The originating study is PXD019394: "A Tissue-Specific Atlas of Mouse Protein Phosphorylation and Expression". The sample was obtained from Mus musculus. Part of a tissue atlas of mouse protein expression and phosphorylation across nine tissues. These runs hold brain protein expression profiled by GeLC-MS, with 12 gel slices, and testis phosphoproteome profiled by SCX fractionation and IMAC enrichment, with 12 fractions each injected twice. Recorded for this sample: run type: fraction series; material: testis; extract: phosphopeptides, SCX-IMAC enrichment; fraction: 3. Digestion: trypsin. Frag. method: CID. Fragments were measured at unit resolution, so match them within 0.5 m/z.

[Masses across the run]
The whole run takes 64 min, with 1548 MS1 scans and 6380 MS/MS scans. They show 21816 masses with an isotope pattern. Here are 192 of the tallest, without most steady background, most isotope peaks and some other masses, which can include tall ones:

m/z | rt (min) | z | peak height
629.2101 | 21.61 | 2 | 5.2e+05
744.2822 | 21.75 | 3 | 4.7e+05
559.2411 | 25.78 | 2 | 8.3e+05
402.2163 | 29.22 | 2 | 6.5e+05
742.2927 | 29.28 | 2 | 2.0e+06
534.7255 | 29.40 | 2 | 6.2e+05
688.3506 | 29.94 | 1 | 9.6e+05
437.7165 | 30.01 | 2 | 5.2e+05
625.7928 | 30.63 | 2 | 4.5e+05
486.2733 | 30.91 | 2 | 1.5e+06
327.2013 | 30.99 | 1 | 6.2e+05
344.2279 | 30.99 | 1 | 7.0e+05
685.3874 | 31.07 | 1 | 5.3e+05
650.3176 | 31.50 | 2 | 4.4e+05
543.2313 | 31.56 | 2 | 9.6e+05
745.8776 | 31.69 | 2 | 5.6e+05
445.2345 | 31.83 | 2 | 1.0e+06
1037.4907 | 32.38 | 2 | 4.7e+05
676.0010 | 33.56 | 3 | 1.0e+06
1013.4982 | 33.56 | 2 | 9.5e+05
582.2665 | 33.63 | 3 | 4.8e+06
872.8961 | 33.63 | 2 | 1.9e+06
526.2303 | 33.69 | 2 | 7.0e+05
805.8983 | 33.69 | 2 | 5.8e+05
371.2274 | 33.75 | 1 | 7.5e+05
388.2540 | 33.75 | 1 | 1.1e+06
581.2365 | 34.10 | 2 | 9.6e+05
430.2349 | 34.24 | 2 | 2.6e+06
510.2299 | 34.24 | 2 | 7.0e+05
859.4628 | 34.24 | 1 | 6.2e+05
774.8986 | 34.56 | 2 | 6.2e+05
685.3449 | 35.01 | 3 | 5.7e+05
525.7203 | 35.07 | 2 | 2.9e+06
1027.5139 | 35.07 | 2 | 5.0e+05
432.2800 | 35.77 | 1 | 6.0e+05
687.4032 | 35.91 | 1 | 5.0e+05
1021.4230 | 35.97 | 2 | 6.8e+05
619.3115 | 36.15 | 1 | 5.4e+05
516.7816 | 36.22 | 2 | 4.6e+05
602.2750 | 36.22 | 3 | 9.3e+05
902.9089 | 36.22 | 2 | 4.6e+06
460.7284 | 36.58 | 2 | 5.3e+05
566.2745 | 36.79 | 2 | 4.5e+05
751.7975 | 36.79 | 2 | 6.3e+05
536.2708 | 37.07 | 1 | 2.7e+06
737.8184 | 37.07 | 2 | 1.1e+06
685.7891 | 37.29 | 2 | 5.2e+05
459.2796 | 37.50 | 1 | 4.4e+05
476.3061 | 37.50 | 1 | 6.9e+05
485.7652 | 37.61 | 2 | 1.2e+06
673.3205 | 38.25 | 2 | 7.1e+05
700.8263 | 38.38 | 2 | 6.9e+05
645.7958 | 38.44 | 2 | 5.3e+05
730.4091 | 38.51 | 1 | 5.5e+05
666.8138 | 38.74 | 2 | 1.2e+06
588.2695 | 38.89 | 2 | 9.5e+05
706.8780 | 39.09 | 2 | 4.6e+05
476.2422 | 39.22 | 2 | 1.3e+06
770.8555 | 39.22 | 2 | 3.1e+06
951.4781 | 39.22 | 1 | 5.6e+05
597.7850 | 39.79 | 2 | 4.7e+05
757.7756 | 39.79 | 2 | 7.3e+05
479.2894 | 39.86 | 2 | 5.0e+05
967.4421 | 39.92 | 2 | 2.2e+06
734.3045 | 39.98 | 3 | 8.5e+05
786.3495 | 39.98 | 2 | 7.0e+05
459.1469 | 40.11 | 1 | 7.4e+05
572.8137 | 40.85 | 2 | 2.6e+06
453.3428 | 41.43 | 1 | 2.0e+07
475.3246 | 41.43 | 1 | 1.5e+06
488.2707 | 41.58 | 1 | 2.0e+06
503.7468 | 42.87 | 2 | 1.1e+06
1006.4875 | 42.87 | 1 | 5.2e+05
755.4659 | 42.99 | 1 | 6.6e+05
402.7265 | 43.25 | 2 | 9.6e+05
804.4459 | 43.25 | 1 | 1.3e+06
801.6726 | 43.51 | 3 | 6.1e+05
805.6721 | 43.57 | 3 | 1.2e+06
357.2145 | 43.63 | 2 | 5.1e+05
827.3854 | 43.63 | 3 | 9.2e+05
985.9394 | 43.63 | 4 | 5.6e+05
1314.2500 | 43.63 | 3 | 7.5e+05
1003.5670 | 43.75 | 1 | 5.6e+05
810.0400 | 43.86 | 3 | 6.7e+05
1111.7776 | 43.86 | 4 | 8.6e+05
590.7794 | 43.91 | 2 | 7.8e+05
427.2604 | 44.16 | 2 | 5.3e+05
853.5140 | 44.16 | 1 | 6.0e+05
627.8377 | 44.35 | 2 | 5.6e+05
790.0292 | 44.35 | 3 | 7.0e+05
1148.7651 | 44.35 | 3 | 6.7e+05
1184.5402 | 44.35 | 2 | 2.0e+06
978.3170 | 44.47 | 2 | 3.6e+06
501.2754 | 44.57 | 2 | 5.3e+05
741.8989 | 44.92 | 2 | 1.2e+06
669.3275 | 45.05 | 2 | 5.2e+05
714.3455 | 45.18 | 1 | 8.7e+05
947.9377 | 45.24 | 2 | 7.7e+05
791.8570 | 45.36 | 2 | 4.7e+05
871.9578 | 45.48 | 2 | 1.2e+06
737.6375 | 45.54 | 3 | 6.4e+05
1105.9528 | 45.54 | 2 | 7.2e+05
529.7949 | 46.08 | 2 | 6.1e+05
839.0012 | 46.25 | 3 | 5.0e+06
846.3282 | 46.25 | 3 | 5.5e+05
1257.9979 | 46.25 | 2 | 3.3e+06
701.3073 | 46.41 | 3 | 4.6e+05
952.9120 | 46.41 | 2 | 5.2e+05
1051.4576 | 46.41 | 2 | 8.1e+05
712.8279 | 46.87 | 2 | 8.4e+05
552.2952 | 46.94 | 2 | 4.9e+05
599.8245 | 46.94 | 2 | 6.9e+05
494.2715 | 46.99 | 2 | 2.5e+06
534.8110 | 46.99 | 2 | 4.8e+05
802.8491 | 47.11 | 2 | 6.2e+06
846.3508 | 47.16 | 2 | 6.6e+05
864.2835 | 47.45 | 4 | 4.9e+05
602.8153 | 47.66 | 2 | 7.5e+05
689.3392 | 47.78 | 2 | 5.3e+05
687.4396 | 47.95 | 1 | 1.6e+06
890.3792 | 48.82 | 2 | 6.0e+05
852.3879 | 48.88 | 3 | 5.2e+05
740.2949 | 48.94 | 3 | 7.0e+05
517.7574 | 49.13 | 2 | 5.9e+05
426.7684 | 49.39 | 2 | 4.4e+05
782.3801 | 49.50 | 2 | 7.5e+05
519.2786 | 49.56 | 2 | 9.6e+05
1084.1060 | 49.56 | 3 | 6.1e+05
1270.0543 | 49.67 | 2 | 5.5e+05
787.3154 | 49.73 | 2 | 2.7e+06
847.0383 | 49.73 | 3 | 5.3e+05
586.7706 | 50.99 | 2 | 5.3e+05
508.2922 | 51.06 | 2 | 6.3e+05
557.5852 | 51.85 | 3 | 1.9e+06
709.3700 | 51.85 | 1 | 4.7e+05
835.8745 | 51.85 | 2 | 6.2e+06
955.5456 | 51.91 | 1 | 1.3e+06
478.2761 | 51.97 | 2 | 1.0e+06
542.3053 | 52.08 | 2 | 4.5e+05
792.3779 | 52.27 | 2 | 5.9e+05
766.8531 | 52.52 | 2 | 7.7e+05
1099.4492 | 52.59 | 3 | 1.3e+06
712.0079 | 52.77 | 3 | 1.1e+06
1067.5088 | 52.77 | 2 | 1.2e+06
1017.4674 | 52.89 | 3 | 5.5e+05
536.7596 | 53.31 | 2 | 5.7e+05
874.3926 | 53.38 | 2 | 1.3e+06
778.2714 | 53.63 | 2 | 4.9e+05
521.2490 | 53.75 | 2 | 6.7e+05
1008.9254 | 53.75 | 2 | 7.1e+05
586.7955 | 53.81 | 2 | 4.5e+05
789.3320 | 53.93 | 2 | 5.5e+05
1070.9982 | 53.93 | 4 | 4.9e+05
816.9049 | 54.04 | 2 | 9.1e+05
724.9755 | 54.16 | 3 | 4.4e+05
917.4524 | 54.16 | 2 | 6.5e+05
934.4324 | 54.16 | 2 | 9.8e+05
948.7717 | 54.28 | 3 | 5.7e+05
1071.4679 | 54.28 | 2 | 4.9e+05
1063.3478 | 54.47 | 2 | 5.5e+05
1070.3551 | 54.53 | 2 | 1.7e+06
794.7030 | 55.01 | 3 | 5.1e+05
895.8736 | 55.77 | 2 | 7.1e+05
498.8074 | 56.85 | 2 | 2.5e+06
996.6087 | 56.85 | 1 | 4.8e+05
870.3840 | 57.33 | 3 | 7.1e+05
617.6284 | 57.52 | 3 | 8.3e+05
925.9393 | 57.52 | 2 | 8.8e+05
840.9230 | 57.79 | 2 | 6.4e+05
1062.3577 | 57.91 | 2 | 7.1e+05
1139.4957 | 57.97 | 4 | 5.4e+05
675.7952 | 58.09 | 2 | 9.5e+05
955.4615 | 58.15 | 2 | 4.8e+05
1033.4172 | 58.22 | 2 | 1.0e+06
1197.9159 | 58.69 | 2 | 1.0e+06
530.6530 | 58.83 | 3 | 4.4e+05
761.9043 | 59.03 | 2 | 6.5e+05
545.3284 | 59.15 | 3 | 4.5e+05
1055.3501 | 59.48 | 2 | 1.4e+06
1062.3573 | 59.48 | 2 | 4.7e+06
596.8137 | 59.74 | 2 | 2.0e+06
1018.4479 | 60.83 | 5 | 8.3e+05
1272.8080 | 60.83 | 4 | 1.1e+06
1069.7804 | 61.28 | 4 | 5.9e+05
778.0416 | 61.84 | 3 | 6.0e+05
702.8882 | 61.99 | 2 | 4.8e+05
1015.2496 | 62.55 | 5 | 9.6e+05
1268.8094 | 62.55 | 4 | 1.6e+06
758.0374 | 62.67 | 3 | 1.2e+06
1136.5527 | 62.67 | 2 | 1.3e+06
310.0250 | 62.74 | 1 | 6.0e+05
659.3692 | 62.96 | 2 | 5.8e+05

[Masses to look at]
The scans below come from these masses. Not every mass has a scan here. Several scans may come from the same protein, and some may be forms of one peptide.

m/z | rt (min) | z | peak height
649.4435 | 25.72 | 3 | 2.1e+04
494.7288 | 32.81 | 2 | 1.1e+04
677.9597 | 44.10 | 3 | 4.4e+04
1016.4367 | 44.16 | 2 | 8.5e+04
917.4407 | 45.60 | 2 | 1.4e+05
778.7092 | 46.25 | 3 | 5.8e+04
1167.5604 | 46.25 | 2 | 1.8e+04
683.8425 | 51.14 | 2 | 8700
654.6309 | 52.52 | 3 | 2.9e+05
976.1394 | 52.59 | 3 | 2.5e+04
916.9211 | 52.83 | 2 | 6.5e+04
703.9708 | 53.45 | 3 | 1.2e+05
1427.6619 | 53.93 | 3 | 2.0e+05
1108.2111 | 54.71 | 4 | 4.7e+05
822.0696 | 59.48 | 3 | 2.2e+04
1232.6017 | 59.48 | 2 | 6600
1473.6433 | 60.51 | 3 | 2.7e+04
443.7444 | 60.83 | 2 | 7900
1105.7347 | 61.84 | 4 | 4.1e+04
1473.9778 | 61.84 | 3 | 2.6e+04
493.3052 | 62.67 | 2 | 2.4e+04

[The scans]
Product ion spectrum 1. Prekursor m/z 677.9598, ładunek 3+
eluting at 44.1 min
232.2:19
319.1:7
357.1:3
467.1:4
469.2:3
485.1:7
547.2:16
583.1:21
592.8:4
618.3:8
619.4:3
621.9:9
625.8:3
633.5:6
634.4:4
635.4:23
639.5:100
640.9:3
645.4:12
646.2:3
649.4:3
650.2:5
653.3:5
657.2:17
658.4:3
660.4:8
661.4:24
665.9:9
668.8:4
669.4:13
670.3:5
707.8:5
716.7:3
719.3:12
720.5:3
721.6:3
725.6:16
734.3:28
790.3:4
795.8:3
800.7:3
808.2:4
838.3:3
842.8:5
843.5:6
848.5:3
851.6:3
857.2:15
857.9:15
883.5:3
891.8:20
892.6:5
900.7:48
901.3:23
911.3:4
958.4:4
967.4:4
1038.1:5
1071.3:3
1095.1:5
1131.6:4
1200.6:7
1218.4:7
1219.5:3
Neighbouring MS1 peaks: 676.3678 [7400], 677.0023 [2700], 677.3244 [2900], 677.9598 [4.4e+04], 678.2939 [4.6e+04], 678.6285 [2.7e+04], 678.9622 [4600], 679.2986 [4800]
Interpreted peaks: 232.2 y2 +GR | 319.1 y3 +S | 547.2 y5 +DL | 618.3 y6 +A | 719.3 y7 +T | 790.3 y8 +A | 469.2 y9++ +F | 633.5 y13++ | 725.6 y15++ +PS | 583.1 b5 | 838.3 b8 +PSA | 967.4 b9 +E | 621.9 b12++ +AGF | 657.2 b13++ +A | 707.8 b14++ +T | 800.7 b16++ +AD | 857.2 b17++ +L | 900.7 b18++ +S | 485.1 b5-H3PO4 | 734.3 b15-H2O++ | 808.2 b17-H3PO4++ | 891.8 b18-H2O++ | 645.4 prec-H3PO4+++ | 619.4 y6 isotope | 720.5 y7 isotope
Putative peptide: SS[+79.9663]QEAPSAEAGFATADLSGR
Est. probability: 0.55
Runners-up: S[+79.9663]SQEAPSAEAGFATADLSGR 0.40

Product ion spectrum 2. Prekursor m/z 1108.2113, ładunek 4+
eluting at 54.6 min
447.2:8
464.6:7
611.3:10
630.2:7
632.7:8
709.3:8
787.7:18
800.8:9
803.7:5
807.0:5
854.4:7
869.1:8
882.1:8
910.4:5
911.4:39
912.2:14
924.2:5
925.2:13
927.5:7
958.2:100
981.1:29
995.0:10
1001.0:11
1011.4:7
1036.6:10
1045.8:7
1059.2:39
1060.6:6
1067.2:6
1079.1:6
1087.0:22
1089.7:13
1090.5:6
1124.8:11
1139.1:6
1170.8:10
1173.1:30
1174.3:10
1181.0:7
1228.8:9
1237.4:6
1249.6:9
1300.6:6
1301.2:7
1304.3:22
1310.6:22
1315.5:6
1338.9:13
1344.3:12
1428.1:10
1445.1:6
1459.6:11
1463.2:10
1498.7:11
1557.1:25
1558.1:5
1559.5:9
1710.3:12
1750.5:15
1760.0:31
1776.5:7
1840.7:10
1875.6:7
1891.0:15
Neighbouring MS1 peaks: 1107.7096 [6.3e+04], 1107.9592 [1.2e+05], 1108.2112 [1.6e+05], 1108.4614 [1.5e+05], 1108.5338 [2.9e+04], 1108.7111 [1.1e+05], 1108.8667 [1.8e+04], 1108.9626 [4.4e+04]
Interpreted peaks: no ion series assigned
Putative peptide: unassigned

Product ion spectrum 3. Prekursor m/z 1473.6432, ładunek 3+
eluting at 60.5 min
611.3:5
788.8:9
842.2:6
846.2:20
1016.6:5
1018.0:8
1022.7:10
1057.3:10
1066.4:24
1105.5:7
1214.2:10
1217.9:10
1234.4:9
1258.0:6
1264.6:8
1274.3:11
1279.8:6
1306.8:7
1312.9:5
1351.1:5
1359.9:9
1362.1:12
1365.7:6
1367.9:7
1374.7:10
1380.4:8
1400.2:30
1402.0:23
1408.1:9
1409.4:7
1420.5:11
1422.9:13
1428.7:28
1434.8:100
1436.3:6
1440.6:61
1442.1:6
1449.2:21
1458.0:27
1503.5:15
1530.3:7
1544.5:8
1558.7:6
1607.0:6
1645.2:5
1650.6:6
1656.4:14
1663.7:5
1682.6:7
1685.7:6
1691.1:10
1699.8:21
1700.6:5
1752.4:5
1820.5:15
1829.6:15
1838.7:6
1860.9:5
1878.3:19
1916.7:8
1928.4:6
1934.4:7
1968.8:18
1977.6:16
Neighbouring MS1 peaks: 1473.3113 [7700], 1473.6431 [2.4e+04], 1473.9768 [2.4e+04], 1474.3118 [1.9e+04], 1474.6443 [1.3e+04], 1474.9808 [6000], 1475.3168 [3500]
Interpreted peaks: 611.3 y5 | 1380.4 y11 | 846.2 y14++ +PLT | 1022.7 y17++ +EGS[+79.9663] | 1066.4 y18++ +S | 1359.9 y24++ | 1458.0 y26++ +PV | 1656.4 y30++ | 1878.3 y34++ | 1977.6 y36++ +PT | 1367.9 y37+++ +F | 1374.7 b13 | 1503.5 b14 +E | 1105.5 y9-H2O | 1234.4 y10-NH3 | 1351.1 y24-H2O++ | 1449.2 y26-H2O++ | 1530.3 y28-H3PO4++ | 1650.6 y31-H3PO4++ | 1928.4 y36-H3PO4++ | 1420.5 b28-H3PO4++ | 1663.7 b32-H3PO4++ | 1699.8 b16 or y31++ | 1829.6 y34-H3PO4++ or y33++ | 1968.8 y36-NH3++ or y36-H2O++ | 1440.6 prec-H3PO4+++
Putative peptide: TSEFPTPLFSGPLEPVAC[+57.0215]GSVISEGS[+79.9663]PLTEQEESS[+79.9663]PSHDR selected as M+1
Est. probability: 0.50
Runners-up: TSEFPTPLFSGPLEPVAC[+57.0215]GSVISEGS[+79.9663]PLTEQEES[+79.9663]SPSHDR selected as M+1 0.15; TSEFPTPLFSGPLEPVAC[+57.0215]GSVIS[+79.9663]EGSPLTEQEESS[+79.9663]PSHDR selected as M+1 0.10

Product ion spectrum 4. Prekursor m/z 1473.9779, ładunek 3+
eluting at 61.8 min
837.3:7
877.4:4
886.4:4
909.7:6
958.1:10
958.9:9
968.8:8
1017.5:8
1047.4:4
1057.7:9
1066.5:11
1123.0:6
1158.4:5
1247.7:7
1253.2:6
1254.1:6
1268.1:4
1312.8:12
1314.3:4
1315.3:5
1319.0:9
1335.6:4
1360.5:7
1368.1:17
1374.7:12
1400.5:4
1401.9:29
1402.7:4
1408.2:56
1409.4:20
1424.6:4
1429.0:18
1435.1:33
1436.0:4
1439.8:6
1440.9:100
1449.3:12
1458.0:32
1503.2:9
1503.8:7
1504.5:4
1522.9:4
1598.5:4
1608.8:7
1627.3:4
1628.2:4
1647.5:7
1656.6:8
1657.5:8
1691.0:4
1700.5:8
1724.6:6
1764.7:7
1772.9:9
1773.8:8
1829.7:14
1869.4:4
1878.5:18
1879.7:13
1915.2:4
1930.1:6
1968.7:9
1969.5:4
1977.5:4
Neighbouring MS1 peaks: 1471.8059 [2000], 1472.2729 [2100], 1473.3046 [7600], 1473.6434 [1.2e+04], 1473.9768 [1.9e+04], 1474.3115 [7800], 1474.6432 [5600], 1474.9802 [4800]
Interpreted peaks: 1066.5 y18++ | 1123.0 y19++ +I | 1458.0 y26++ | 1522.9 y27++ +E | 1878.5 y34++ | 1977.5 y36++ +PT | 1319.0 y36+++ | 1374.7 b13 | 1503.8 b14 +E | 1429.0 b28++ | 837.3 y14-H3PO4++ | 1017.5 y18-H3PO4++ | 1449.3 y26-H2O++ | 1312.8 y36-H2O+++ | 1656.6 y13-H2O or y30++ | 1829.7 y33++ or y34-H3PO4++ | 1968.7 y36-H2O++ or y36-NH3++ | 1440.9 prec-H3PO4+++
Putative peptide: TSEFPTPLFSGPLEPVAC[+57.0215]GSVISEGSPLTEQEES[+79.9663]S[+79.9663]PSHDR selected as M+2
Est. probability: 0.25
Runners-up: TSEFPTPLFSGPLEPVAC[+57.0215]GSVISEGSPLTEQEESS[+79.9663]PS[+79.9663]HDR selected as M+2 0.25; TSEFPTPLFSGPLEPVAC[+57.0215]GSVISEGS[+79.9663]PLTEQEESS[+79.9663]PSHDR selected as M+2 0.15; TSEFPTPLFSGPLEPVAC[+57.0215]GSVISEGSPLTEQEES[+79.9663]SPS[+79.9663]HDR selected as M+2 0.05

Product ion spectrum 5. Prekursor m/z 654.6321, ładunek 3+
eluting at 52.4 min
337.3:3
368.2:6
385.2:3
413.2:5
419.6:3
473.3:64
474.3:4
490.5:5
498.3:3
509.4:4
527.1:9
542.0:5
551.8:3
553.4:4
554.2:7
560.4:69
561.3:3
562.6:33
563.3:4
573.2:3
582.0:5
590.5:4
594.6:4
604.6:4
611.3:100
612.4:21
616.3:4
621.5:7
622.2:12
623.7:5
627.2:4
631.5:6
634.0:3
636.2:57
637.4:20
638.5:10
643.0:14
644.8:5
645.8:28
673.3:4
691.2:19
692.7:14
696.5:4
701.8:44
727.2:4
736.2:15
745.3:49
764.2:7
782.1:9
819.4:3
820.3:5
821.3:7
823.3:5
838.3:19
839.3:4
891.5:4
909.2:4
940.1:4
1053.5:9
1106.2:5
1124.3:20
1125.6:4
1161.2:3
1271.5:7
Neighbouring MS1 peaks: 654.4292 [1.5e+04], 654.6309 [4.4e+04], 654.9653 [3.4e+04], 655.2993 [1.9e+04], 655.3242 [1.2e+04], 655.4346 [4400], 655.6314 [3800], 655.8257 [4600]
Interpreted peaks: 473.3 y4 | 560.4 y5 +S | 691.2 y6 +M | 838.3 y7 +F | 909.2 y8 +A | 582.0 b5 | 1053.5 b10 | 527.1 b10++ | 1124.3 b11 +A | 562.6 b11++ | 1271.5 b12 +F | 636.2 b12++ | 701.8 b13++ +M | 745.3 b14++ +S | 673.3 y6-H2O | 820.3 y7-H2O | 821.3 y7-NH3 | 413.2 b4-H3PO4 | 764.2 b7-H2O | 692.7 b13-H2O++ | 696.5 b14-H3PO4++ | 736.2 b14-H2O++ | 782.1 b7 or y15-NH3++ | 622.2 prec-H3PO4+++ | 474.3 y4 isotope | 561.3 y5 isotope | 839.3 y7 isotope
Putative peptide: S[+79.9663]QSQASLTGLAFMSPSNR
Est. probability: 0.60
Runners-up: SQS[+79.9663]QASLTGLAFMSPSNR 0.30; SQSQAS[+79.9663]LTGLAFMSPSNR 0.05

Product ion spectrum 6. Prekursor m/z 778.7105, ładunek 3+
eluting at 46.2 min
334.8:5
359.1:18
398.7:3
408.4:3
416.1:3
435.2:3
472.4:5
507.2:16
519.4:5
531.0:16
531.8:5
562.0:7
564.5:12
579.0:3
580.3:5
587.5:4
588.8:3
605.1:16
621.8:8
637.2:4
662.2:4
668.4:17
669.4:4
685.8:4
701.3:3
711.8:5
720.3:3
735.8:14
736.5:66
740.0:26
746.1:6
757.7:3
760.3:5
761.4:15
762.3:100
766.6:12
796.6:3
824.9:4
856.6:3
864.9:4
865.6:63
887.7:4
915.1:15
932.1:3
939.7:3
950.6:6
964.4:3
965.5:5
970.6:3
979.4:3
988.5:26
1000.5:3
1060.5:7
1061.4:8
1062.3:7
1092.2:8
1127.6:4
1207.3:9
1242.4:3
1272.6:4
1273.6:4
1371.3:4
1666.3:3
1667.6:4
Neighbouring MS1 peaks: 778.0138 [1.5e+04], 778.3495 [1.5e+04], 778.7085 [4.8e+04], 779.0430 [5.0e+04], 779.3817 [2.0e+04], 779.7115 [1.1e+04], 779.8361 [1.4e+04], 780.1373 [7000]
Interpreted peaks: 359.1 y3 +PSR | 668.4 y6 +PVL | 1127.6 y10 | 564.5 y10++ | 1242.4 y11 +D | 621.8 y11++ | 685.8 y13++ +GA | 865.6 y18++ | 915.1 y19++ +V | 950.6 y20++ +A | 435.2 b4 | 605.1 b6 +AV | 662.2 b7 +G | 964.4 b11 | 1092.2 b13 +GA | 1207.3 b14 +D | 932.1 b20++ | 988.5 b21++ +L | 507.2 b6-H3PO4 | 979.4 b21-H2O++ | 669.4 y6 isotope
Putative peptide: AS[+79.9663]PVAVGSSGAGADPSFQPVLPSR
Est. probability: 0.90

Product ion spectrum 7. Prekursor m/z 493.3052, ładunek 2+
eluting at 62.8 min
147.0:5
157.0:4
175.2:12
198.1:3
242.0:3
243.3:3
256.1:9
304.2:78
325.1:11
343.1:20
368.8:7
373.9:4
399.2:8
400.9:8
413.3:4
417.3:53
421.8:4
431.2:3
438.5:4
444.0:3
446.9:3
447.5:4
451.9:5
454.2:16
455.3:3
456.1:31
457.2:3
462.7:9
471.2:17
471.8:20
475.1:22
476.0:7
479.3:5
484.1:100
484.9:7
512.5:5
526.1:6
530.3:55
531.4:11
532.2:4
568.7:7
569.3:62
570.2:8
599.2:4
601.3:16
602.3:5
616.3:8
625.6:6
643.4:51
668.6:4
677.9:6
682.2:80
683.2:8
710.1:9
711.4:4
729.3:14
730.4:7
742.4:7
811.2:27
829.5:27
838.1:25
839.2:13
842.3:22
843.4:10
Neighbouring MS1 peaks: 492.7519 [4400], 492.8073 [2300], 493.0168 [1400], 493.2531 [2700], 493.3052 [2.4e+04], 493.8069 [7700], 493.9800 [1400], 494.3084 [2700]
Interpreted peaks: 175.2 y1 +R | 304.2 y2 +E | 417.3 y3 +L | 530.3 y4 +L | 643.4 y5 +L | 742.4 y6 +V | 829.5 y7 +S | 343.1 b3 +[+43.0058]-LSV | 456.1 b4 +L | 569.3 b5 +L | 399.2 y3-H2O | 325.1 b3-H2O | 484.1 prec-H2O++ | 457.2 b4 isotope | 531.4 y4 isotope | 570.2 b5 isotope
Putative peptide: [+43.0058]-LSVLLLER
Est. probability: 0.90

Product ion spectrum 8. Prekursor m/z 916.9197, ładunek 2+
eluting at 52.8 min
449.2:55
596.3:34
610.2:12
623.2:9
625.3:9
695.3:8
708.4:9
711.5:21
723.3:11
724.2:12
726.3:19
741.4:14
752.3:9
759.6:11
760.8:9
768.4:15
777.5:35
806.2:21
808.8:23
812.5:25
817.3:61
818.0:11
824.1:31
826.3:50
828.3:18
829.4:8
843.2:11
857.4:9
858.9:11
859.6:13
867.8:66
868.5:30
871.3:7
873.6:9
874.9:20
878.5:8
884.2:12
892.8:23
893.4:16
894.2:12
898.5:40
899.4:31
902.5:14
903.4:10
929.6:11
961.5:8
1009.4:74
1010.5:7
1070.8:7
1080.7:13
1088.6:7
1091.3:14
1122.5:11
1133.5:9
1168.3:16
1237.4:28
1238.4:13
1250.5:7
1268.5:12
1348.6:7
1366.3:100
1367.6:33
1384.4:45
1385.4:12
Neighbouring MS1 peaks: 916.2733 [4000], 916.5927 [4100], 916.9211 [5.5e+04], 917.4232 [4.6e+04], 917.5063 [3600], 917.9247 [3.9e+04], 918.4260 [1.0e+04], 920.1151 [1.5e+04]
Interpreted peaks: 449.2 y4 | 596.3 y5 +F | 724.2 y6 +K | 1009.4 y9 +SPT | 1122.5 y10 +I | 824.1 b7 | 1237.4 b11 | 1384.4 b12 +F | 741.4 b13++ +P | 826.3 b15++ +GL | 726.3 b7-H3PO4 | 806.2 b7-H2O | 1091.3 b10-H2O | 777.5 b15-H3PO4++ | 867.8 prec-H3PO4++ | 1010.5 y9 isotope | 1238.4 b11 isotope | 1385.4 b12 isotope
Putative peptide: TPS[+79.9663]SEEISPTKFPGLY
Est. probability: 0.50
Runners-up: TPSS[+79.9663]EEISPTKFPGLY 0.50

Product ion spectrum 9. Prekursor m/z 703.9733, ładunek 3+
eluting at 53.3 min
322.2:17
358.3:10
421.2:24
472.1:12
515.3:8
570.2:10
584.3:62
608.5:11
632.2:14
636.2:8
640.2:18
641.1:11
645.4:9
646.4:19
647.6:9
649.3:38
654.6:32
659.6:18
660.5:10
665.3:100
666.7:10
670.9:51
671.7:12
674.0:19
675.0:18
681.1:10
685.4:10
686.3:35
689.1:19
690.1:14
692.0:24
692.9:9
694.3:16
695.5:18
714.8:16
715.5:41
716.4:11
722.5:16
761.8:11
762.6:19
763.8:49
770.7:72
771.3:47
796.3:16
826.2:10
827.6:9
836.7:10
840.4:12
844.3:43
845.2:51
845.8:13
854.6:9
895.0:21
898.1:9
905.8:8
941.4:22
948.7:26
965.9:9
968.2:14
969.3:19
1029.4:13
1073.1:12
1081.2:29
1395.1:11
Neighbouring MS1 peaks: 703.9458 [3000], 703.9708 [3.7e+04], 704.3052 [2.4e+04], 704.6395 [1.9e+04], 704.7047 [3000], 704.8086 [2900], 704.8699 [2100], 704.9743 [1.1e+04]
Interpreted peaks: 322.2 y2 +FR | 421.2 y3 +V | 584.3 y4 +Y | 715.5 y5 +M | 358.3 y5++ | 844.3 y6 +E | 1029.4 y8 +GQ | 515.3 y8++ | 645.4 y10++ +PY | 674.0 y11++ +G | 722.5 y12++ +P | 770.7 y13++ +P | 854.6 y14++ +S[+79.9663] | 898.1 y15++ +S | 941.4 y16++ +S | 570.2 b5 | 1081.2 b10 | 763.8 b14++ | 845.2 b15++ +Y | 895.0 b16++ +V | 968.2 b17++ +F | 472.1 b5-H3PO4 | 714.8 b14-H3PO4++ | 796.3 b15-H3PO4++ | 649.3 b13-H3PO4++ or b6-H2O | 670.9 prec-H3PO4+++ | 716.4 y5 isotope
Putative peptide: DLSSS[+79.9663]PPGPYGQEMYVFR
Est. probability: 0.70
Runners-up: DLS[+79.9663]SSPPGPYGQEMYVFR 0.15; DLSS[+79.9663]SPPGPYGQEMYVFR 0.10

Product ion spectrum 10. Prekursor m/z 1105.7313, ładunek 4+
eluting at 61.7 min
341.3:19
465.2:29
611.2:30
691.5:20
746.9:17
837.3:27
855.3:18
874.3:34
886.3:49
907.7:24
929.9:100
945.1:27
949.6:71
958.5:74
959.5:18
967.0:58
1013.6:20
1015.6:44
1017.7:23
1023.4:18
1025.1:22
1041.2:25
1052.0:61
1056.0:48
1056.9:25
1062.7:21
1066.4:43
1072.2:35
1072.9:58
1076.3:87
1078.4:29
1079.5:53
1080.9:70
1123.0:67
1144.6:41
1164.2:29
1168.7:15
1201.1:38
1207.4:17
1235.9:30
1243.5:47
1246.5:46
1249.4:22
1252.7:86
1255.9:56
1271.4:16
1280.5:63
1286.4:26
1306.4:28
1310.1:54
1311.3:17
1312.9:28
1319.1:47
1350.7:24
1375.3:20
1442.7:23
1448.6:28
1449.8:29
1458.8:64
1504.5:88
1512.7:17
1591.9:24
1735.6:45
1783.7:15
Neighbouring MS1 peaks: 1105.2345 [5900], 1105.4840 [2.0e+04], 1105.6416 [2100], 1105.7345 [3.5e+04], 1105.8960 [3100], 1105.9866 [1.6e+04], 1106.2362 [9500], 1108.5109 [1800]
Interpreted peaks: 611.2 y5 | 945.1 y7 +S[+79.9663]S[+79.9663] | 929.9 y15++ | 958.5 y16++ +G | 1066.4 y18++ +SE | 1123.0 y19++ +I | 1015.6 y27+++ | 1286.4 y35+++ | 465.2 b4 | 1280.5 b25++ | 837.3 y14-H3PO4++ | 1017.7 y18-H3PO4++ | 1311.3 y24-H3PO4++ | 855.3 b8-H2O | 886.3 y14++ or b17++ | 1207.4 y21-NH3++ or y21-H2O++ | 1080.9 prec-H3PO4++++
Putative peptide: TSEFPTPLFSGPLEPVAC[+57.0215]GSVISEGSPLTEQEES[+79.9663]S[+79.9663]PSHDR selected as M+2
Est. probability: 0.45
Runners-up: TSEFPTPLFSGPLEPVAC[+57.0215]GSVISEGSPLTEQEESS[+79.9663]PS[+79.9663]HDR selected as M+2 0.25; TSEFPTPLFSGPLEPVAC[+57.0215]GSVISEGSPLTEQEES[+79.9663]SPS[+79.9663]HDR selected as M+2 0.05

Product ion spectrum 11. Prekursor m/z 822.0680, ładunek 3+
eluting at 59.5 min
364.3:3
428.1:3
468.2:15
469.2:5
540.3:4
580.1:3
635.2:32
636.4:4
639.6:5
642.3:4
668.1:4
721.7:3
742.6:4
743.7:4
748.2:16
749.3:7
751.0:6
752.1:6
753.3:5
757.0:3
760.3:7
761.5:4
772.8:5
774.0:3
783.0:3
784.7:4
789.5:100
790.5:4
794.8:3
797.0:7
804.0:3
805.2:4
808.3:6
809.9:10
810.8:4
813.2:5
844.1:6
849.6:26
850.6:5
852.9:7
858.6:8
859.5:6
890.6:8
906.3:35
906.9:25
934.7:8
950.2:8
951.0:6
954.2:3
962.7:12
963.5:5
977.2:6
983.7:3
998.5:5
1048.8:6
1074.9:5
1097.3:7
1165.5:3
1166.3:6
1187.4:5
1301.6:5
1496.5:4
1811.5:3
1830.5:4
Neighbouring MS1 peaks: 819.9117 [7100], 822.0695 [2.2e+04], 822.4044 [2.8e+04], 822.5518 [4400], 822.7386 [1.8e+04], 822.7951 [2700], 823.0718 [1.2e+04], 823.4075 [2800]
Interpreted peaks: 468.2 y4 | 635.2 y5 +S[+79.9663] | 748.2 y6 +L | 852.9 y15++ | 934.7 y16++ +Y | 540.3 b7 | 760.3 b9 +GY | 977.2 b11 +GC[+57.0215] | 1187.4 b13 +PL | 858.6 b18++ | 804.0 y15-H3PO4++ | 906.3 b19-H2O++ | 849.6 y7 or b18-H2O++ | 962.7 y17++ or y8 | 789.5 prec-H3PO4+++ | 749.3 y6 isotope
Putative peptide: GPAAATAGYGC[+57.0215]PLLSDLTLS[+79.9663]PVPR
Est. probability: 0.98

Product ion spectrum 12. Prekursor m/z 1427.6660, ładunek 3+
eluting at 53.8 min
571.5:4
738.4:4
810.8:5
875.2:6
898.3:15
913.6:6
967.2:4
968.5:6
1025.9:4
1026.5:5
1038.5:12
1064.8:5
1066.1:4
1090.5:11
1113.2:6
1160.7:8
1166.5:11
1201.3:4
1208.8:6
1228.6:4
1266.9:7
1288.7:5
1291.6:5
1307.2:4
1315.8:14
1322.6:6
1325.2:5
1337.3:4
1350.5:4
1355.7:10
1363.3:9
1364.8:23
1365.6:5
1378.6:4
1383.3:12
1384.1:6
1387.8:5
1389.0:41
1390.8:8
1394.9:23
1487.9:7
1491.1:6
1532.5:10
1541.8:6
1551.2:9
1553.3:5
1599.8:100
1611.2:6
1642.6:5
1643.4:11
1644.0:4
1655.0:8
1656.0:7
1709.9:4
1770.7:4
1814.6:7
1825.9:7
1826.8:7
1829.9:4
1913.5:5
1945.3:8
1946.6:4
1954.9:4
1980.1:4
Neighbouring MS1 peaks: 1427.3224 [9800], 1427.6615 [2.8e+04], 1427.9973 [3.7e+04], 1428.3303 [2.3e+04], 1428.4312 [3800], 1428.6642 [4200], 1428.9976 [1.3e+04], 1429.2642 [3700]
Interpreted peaks: 1166.5 y11 | 875.2 y16++ | 1038.5 y19++ +PTE | 1364.8 y25++ | 1551.2 y28++ +IEM | 1599.8 y29++ +P | 1814.6 y33++ | 1954.9 b36++ | 1307.2 y24-H2O++ | 1355.7 y25-H2O++ | 1322.6 b24-H2O++ | 1315.8 y25-H3PO4++ or y24++ | 1394.9 prec-H3PO4+++
Putative peptide: SSS[+79.9663]PTNSLTQPIEMPTLSSS[+79.9663]PTEERPTVGPGQQDNPLLK
Est. probability: 0.30
Runners-up: S[+79.9663]SSPTNSLTQPIEMPTLSSS[+79.9663]PTEERPTVGPGQQDNPLLK 0.10; SS[+79.9663]SPTNSLTQPIEMPTLSSS[+79.9663]PTEERPTVGPGQQDNPLLK 0.10; SSS[+79.9663]PTNSLTQPIEMPTLSS[+79.9663]SPTEERPTVGPGQQDNPLLK 0.05

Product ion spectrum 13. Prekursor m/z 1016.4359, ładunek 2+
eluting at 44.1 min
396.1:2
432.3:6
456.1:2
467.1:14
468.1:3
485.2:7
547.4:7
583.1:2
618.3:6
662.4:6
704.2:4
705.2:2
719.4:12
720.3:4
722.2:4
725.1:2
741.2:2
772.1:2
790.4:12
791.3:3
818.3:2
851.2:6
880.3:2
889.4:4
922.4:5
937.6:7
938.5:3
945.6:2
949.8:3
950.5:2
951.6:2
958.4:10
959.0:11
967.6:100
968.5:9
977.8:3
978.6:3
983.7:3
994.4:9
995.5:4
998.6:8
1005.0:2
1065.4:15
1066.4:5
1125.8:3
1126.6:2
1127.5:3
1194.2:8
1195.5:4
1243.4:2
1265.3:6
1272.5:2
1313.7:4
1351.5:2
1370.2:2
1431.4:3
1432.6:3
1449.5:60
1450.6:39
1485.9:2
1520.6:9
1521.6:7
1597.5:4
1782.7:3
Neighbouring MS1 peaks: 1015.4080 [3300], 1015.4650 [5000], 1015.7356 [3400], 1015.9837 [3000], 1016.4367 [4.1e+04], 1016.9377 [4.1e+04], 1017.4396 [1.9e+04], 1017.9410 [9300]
Interpreted peaks: 432.3 y4 | 618.3 y6 +AD | 719.4 y7 +T | 790.4 y8 +A | 937.6 y9 +F | 994.4 y10 +G | 1065.4 y11 +A | 1194.2 y12 +E | 1449.5 y15 +PSA | 1520.6 y16 +A | 889.4 y18++ +QE | 583.1 b5 | 485.2 b5-H3PO4 | 662.4 b6-H2O | 1782.7 b18-H2O | 967.6 prec-H3PO4++ | 720.3 y7 isotope | 791.3 y8 isotope | 938.5 y9 isotope | 995.5 y10 isotope | 1066.4 y11 isotope | 1450.6 y15 isotope | 1521.6 y16 isotope
Putative peptide: S[+79.9663]SQEAPSAEAGFATADLSGR
Est. probability: 0.65
Runners-up: SS[+79.9663]QEAPSAEAGFATADLSGR 0.30

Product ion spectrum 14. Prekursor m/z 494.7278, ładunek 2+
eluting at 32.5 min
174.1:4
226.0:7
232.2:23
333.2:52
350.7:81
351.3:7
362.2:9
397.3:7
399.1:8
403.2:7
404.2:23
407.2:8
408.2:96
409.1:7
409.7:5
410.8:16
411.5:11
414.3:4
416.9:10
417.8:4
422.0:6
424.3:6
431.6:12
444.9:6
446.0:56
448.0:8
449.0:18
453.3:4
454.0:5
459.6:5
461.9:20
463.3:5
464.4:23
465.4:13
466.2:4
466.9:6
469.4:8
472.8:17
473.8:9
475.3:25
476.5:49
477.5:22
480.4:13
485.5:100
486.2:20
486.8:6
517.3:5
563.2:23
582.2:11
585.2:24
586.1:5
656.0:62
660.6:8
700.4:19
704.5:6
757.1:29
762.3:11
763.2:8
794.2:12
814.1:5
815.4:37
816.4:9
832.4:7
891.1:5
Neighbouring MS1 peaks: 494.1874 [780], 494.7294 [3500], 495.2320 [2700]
Interpreted peaks: 232.2 y2 +GR | 333.2 y3 +T | 404.2 y4 +A | 475.3 y5 +A | 700.4 y7 +PQ | 350.7 y7++ | 815.4 y8 +D | 408.2 y8++ | 174.1 b1 +[+42.0106]-M | 585.2 b5 | 814.1 b8 +ATG | 485.5 prec-H2O++ | 586.1 b5 isotope | 816.4 y8 isotope
Putative peptide: [+42.0106]-MDPQAATGR
Est. probability: 0.99

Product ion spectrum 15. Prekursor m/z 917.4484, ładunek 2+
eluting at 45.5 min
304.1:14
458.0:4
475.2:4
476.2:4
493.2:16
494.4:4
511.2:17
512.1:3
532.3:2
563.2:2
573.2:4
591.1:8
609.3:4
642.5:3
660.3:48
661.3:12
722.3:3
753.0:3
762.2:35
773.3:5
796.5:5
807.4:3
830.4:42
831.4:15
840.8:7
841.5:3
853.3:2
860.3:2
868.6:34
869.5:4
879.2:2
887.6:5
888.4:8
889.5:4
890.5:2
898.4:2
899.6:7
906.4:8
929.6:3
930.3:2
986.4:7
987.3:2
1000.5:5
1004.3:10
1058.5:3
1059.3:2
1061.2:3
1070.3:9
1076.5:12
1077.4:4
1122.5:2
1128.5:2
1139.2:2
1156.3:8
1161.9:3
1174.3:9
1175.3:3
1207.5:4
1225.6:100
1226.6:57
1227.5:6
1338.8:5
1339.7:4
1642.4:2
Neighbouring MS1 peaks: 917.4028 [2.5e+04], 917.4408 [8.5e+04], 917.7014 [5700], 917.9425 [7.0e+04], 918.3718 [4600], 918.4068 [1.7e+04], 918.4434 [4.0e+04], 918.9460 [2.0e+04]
Interpreted peaks: 476.2 y4 | 563.2 y5 +S | 660.3 y6 +P | 773.3 y7 +L | 830.4 y8 +G | 1000.5 y10 +AV | 1128.5 y11 +Q | 1225.6 y12 +P | 1338.8 y13 +L | 762.2 y15++ +PS | 609.3 b6 | 1004.3 b10 | 1174.3 b12 +GL | 1207.5 y12-H2O | 796.5 y16-H3PO4++ | 511.2 b6-H3PO4 | 591.1 b6-H2O | 807.4 b9-H3PO4 | 906.4 b10-H3PO4 | 986.4 b10-H2O | 1076.5 b12-H3PO4 | 868.6 prec-H3PO4++ | 512.1 b6-H3PO4 isotope | 661.3 y6 isotope | 831.4 y8 isotope | 1077.4 b12-H3PO4 isotope | 1175.3 b12 isotope | 1226.6 y12 isotope | 1339.7 y13 isotope
Putative peptide: SGS[+79.9663]PSLPQAVGLPSEATR
Est. probability: 0.80
Runners-up: S[+79.9663]GSPSLPQAVGLPSEATR 0.05

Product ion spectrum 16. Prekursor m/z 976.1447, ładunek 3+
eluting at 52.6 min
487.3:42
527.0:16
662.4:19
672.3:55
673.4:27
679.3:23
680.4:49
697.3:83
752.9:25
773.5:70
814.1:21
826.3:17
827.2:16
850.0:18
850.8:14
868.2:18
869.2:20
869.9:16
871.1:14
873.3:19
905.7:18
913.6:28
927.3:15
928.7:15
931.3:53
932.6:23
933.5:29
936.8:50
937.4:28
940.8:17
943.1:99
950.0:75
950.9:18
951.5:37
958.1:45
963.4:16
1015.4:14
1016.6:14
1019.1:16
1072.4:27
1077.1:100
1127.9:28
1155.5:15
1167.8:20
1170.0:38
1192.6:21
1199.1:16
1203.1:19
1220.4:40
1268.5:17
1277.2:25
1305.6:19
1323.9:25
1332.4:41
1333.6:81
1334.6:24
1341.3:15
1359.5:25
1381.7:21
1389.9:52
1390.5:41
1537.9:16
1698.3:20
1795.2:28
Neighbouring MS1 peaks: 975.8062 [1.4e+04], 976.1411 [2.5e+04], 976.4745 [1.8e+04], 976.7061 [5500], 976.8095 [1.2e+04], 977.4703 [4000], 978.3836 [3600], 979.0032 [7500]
Interpreted peaks: 487.3 y4 | 672.3 y6 +GQ | 773.5 y7 +T | 826.3 b8 | 850.0 b18++ | 1077.1 b22++ | 1220.4 b25++ +TGQ | 1277.2 b26++ +N | 1333.6 b27++ +I | 1390.5 b28++ +I | 1341.3 b28-H3PO4++ | 1127.9 b23++ or y23-NH3++ | 943.1 prec-H3PO4+++ | 673.4 y6 isotope
Putative peptide: TAMSS[+79.9663]PGNSAPSASTTAVIQNVTGQNIIK selected as M+1
Est. probability: 0.25
Runners-up: TAMSSPGNS[+79.9663]APSASTTAVIQNVTGQNIIK selected as M+1 0.10; T[+79.9663]AMSSPGNSAPSASTTAVIQNVTGQNIIK selected as M+1 0.10; TAMS[+79.9663]SPGNSAPSASTTAVIQNVTGQNIIK selected as M+1 0.05

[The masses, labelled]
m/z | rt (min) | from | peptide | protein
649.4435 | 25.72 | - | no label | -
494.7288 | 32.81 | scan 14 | [+42.0106]-MDPQAATGR | Coprs
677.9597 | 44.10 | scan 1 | SS[+79.9663]QEAPSAEAGFATADLSGR (site uncertain) | Coprs
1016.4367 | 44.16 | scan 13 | S[+79.9663]SQEAPSAEAGFATADLSGR (site uncertain) | Coprs
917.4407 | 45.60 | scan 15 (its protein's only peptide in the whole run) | SGS[+79.9663]PSLPQAVGLPSEATR (site uncertain) | Rad51ap1 (rests on one peptide)
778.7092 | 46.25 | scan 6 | AS[+79.9663]PVAVGSSGAGADPSFQPVLPSR | Ahdc1
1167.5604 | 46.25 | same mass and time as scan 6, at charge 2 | AS[+79.9663]PVAVGSSGAGADPSFQPVLPSR | Ahdc1
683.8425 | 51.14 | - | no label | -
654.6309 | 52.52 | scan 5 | S[+79.9663]QSQASLTGLAFMSPSNR (site uncertain) | Cgn
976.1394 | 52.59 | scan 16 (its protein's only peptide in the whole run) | TAMSS[+79.9663]PGNSAPSASTTAVIQNVTGQNIIK selected as M+1 (only a guess) | Nfrkb, if the peptide is right (rests on one peptide)
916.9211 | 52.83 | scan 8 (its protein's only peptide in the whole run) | TPS[+79.9663]SEEISPTKFPGLY (site uncertain) | Ralbp1 (rests on one peptide)
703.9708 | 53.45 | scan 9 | DLSSS[+79.9663]PPGPYGQEMYVFR (site uncertain) | Prkab2
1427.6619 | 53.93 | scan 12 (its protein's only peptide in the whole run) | SSS[+79.9663]PTNSLTQPIEMPTLSSS[+79.9663]PTEERPTVGPGQQDNPLLK (only a guess) | Kdm3b, if the peptide is right (rests on one peptide)
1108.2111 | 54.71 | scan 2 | no label | -
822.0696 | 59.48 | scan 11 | GPAAATAGYGC[+57.0215]PLLSDLTLS[+79.9663]PVPR | Ahdc1
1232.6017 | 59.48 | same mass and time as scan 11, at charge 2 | GPAAATAGYGC[+57.0215]PLLSDLTLS[+79.9663]PVPR | Ahdc1
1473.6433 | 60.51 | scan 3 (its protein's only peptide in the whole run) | TSEFPTPLFSGPLEPVAC[+57.0215]GSVISEGS[+79.9663]PLTEQEESS[+79.9663]PSHDR selected as M+1 (only a guess) | Srpk2, if the peptide is right (rests on one peptide)
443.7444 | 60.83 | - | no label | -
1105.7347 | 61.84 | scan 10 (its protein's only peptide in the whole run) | TSEFPTPLFSGPLEPVAC[+57.0215]GSVISEGSPLTEQEES[+79.9663]S[+79.9663]PSHDR selected as M+2 (only a guess) | Srpk2, if the peptide is right (rests on one peptide)
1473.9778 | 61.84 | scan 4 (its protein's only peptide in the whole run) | TSEFPTPLFSGPLEPVAC[+57.0215]GSVISEGSPLTEQEES[+79.9663]S[+79.9663]PSHDR selected as M+2 (only a guess) | Srpk2, if the peptide is right (rests on one peptide)
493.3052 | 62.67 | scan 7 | [+43.0058]-LSVLLLER | Tkfc

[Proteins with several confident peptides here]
- Scans 1, 13 and 14: 2 peptides of Coordinator of PRMT5 and differentiation stimulator (Coprs, Q9CQ13). These scans cover residues 1-9 and 15-34 of its 173 residues.
- Scans 6 and 11: 2 peptides of Transcription factor Gibbin (Ahdc1, Q6PAL7). These scans cover residues 891-914 and 1521-1544 of its 1594 residues.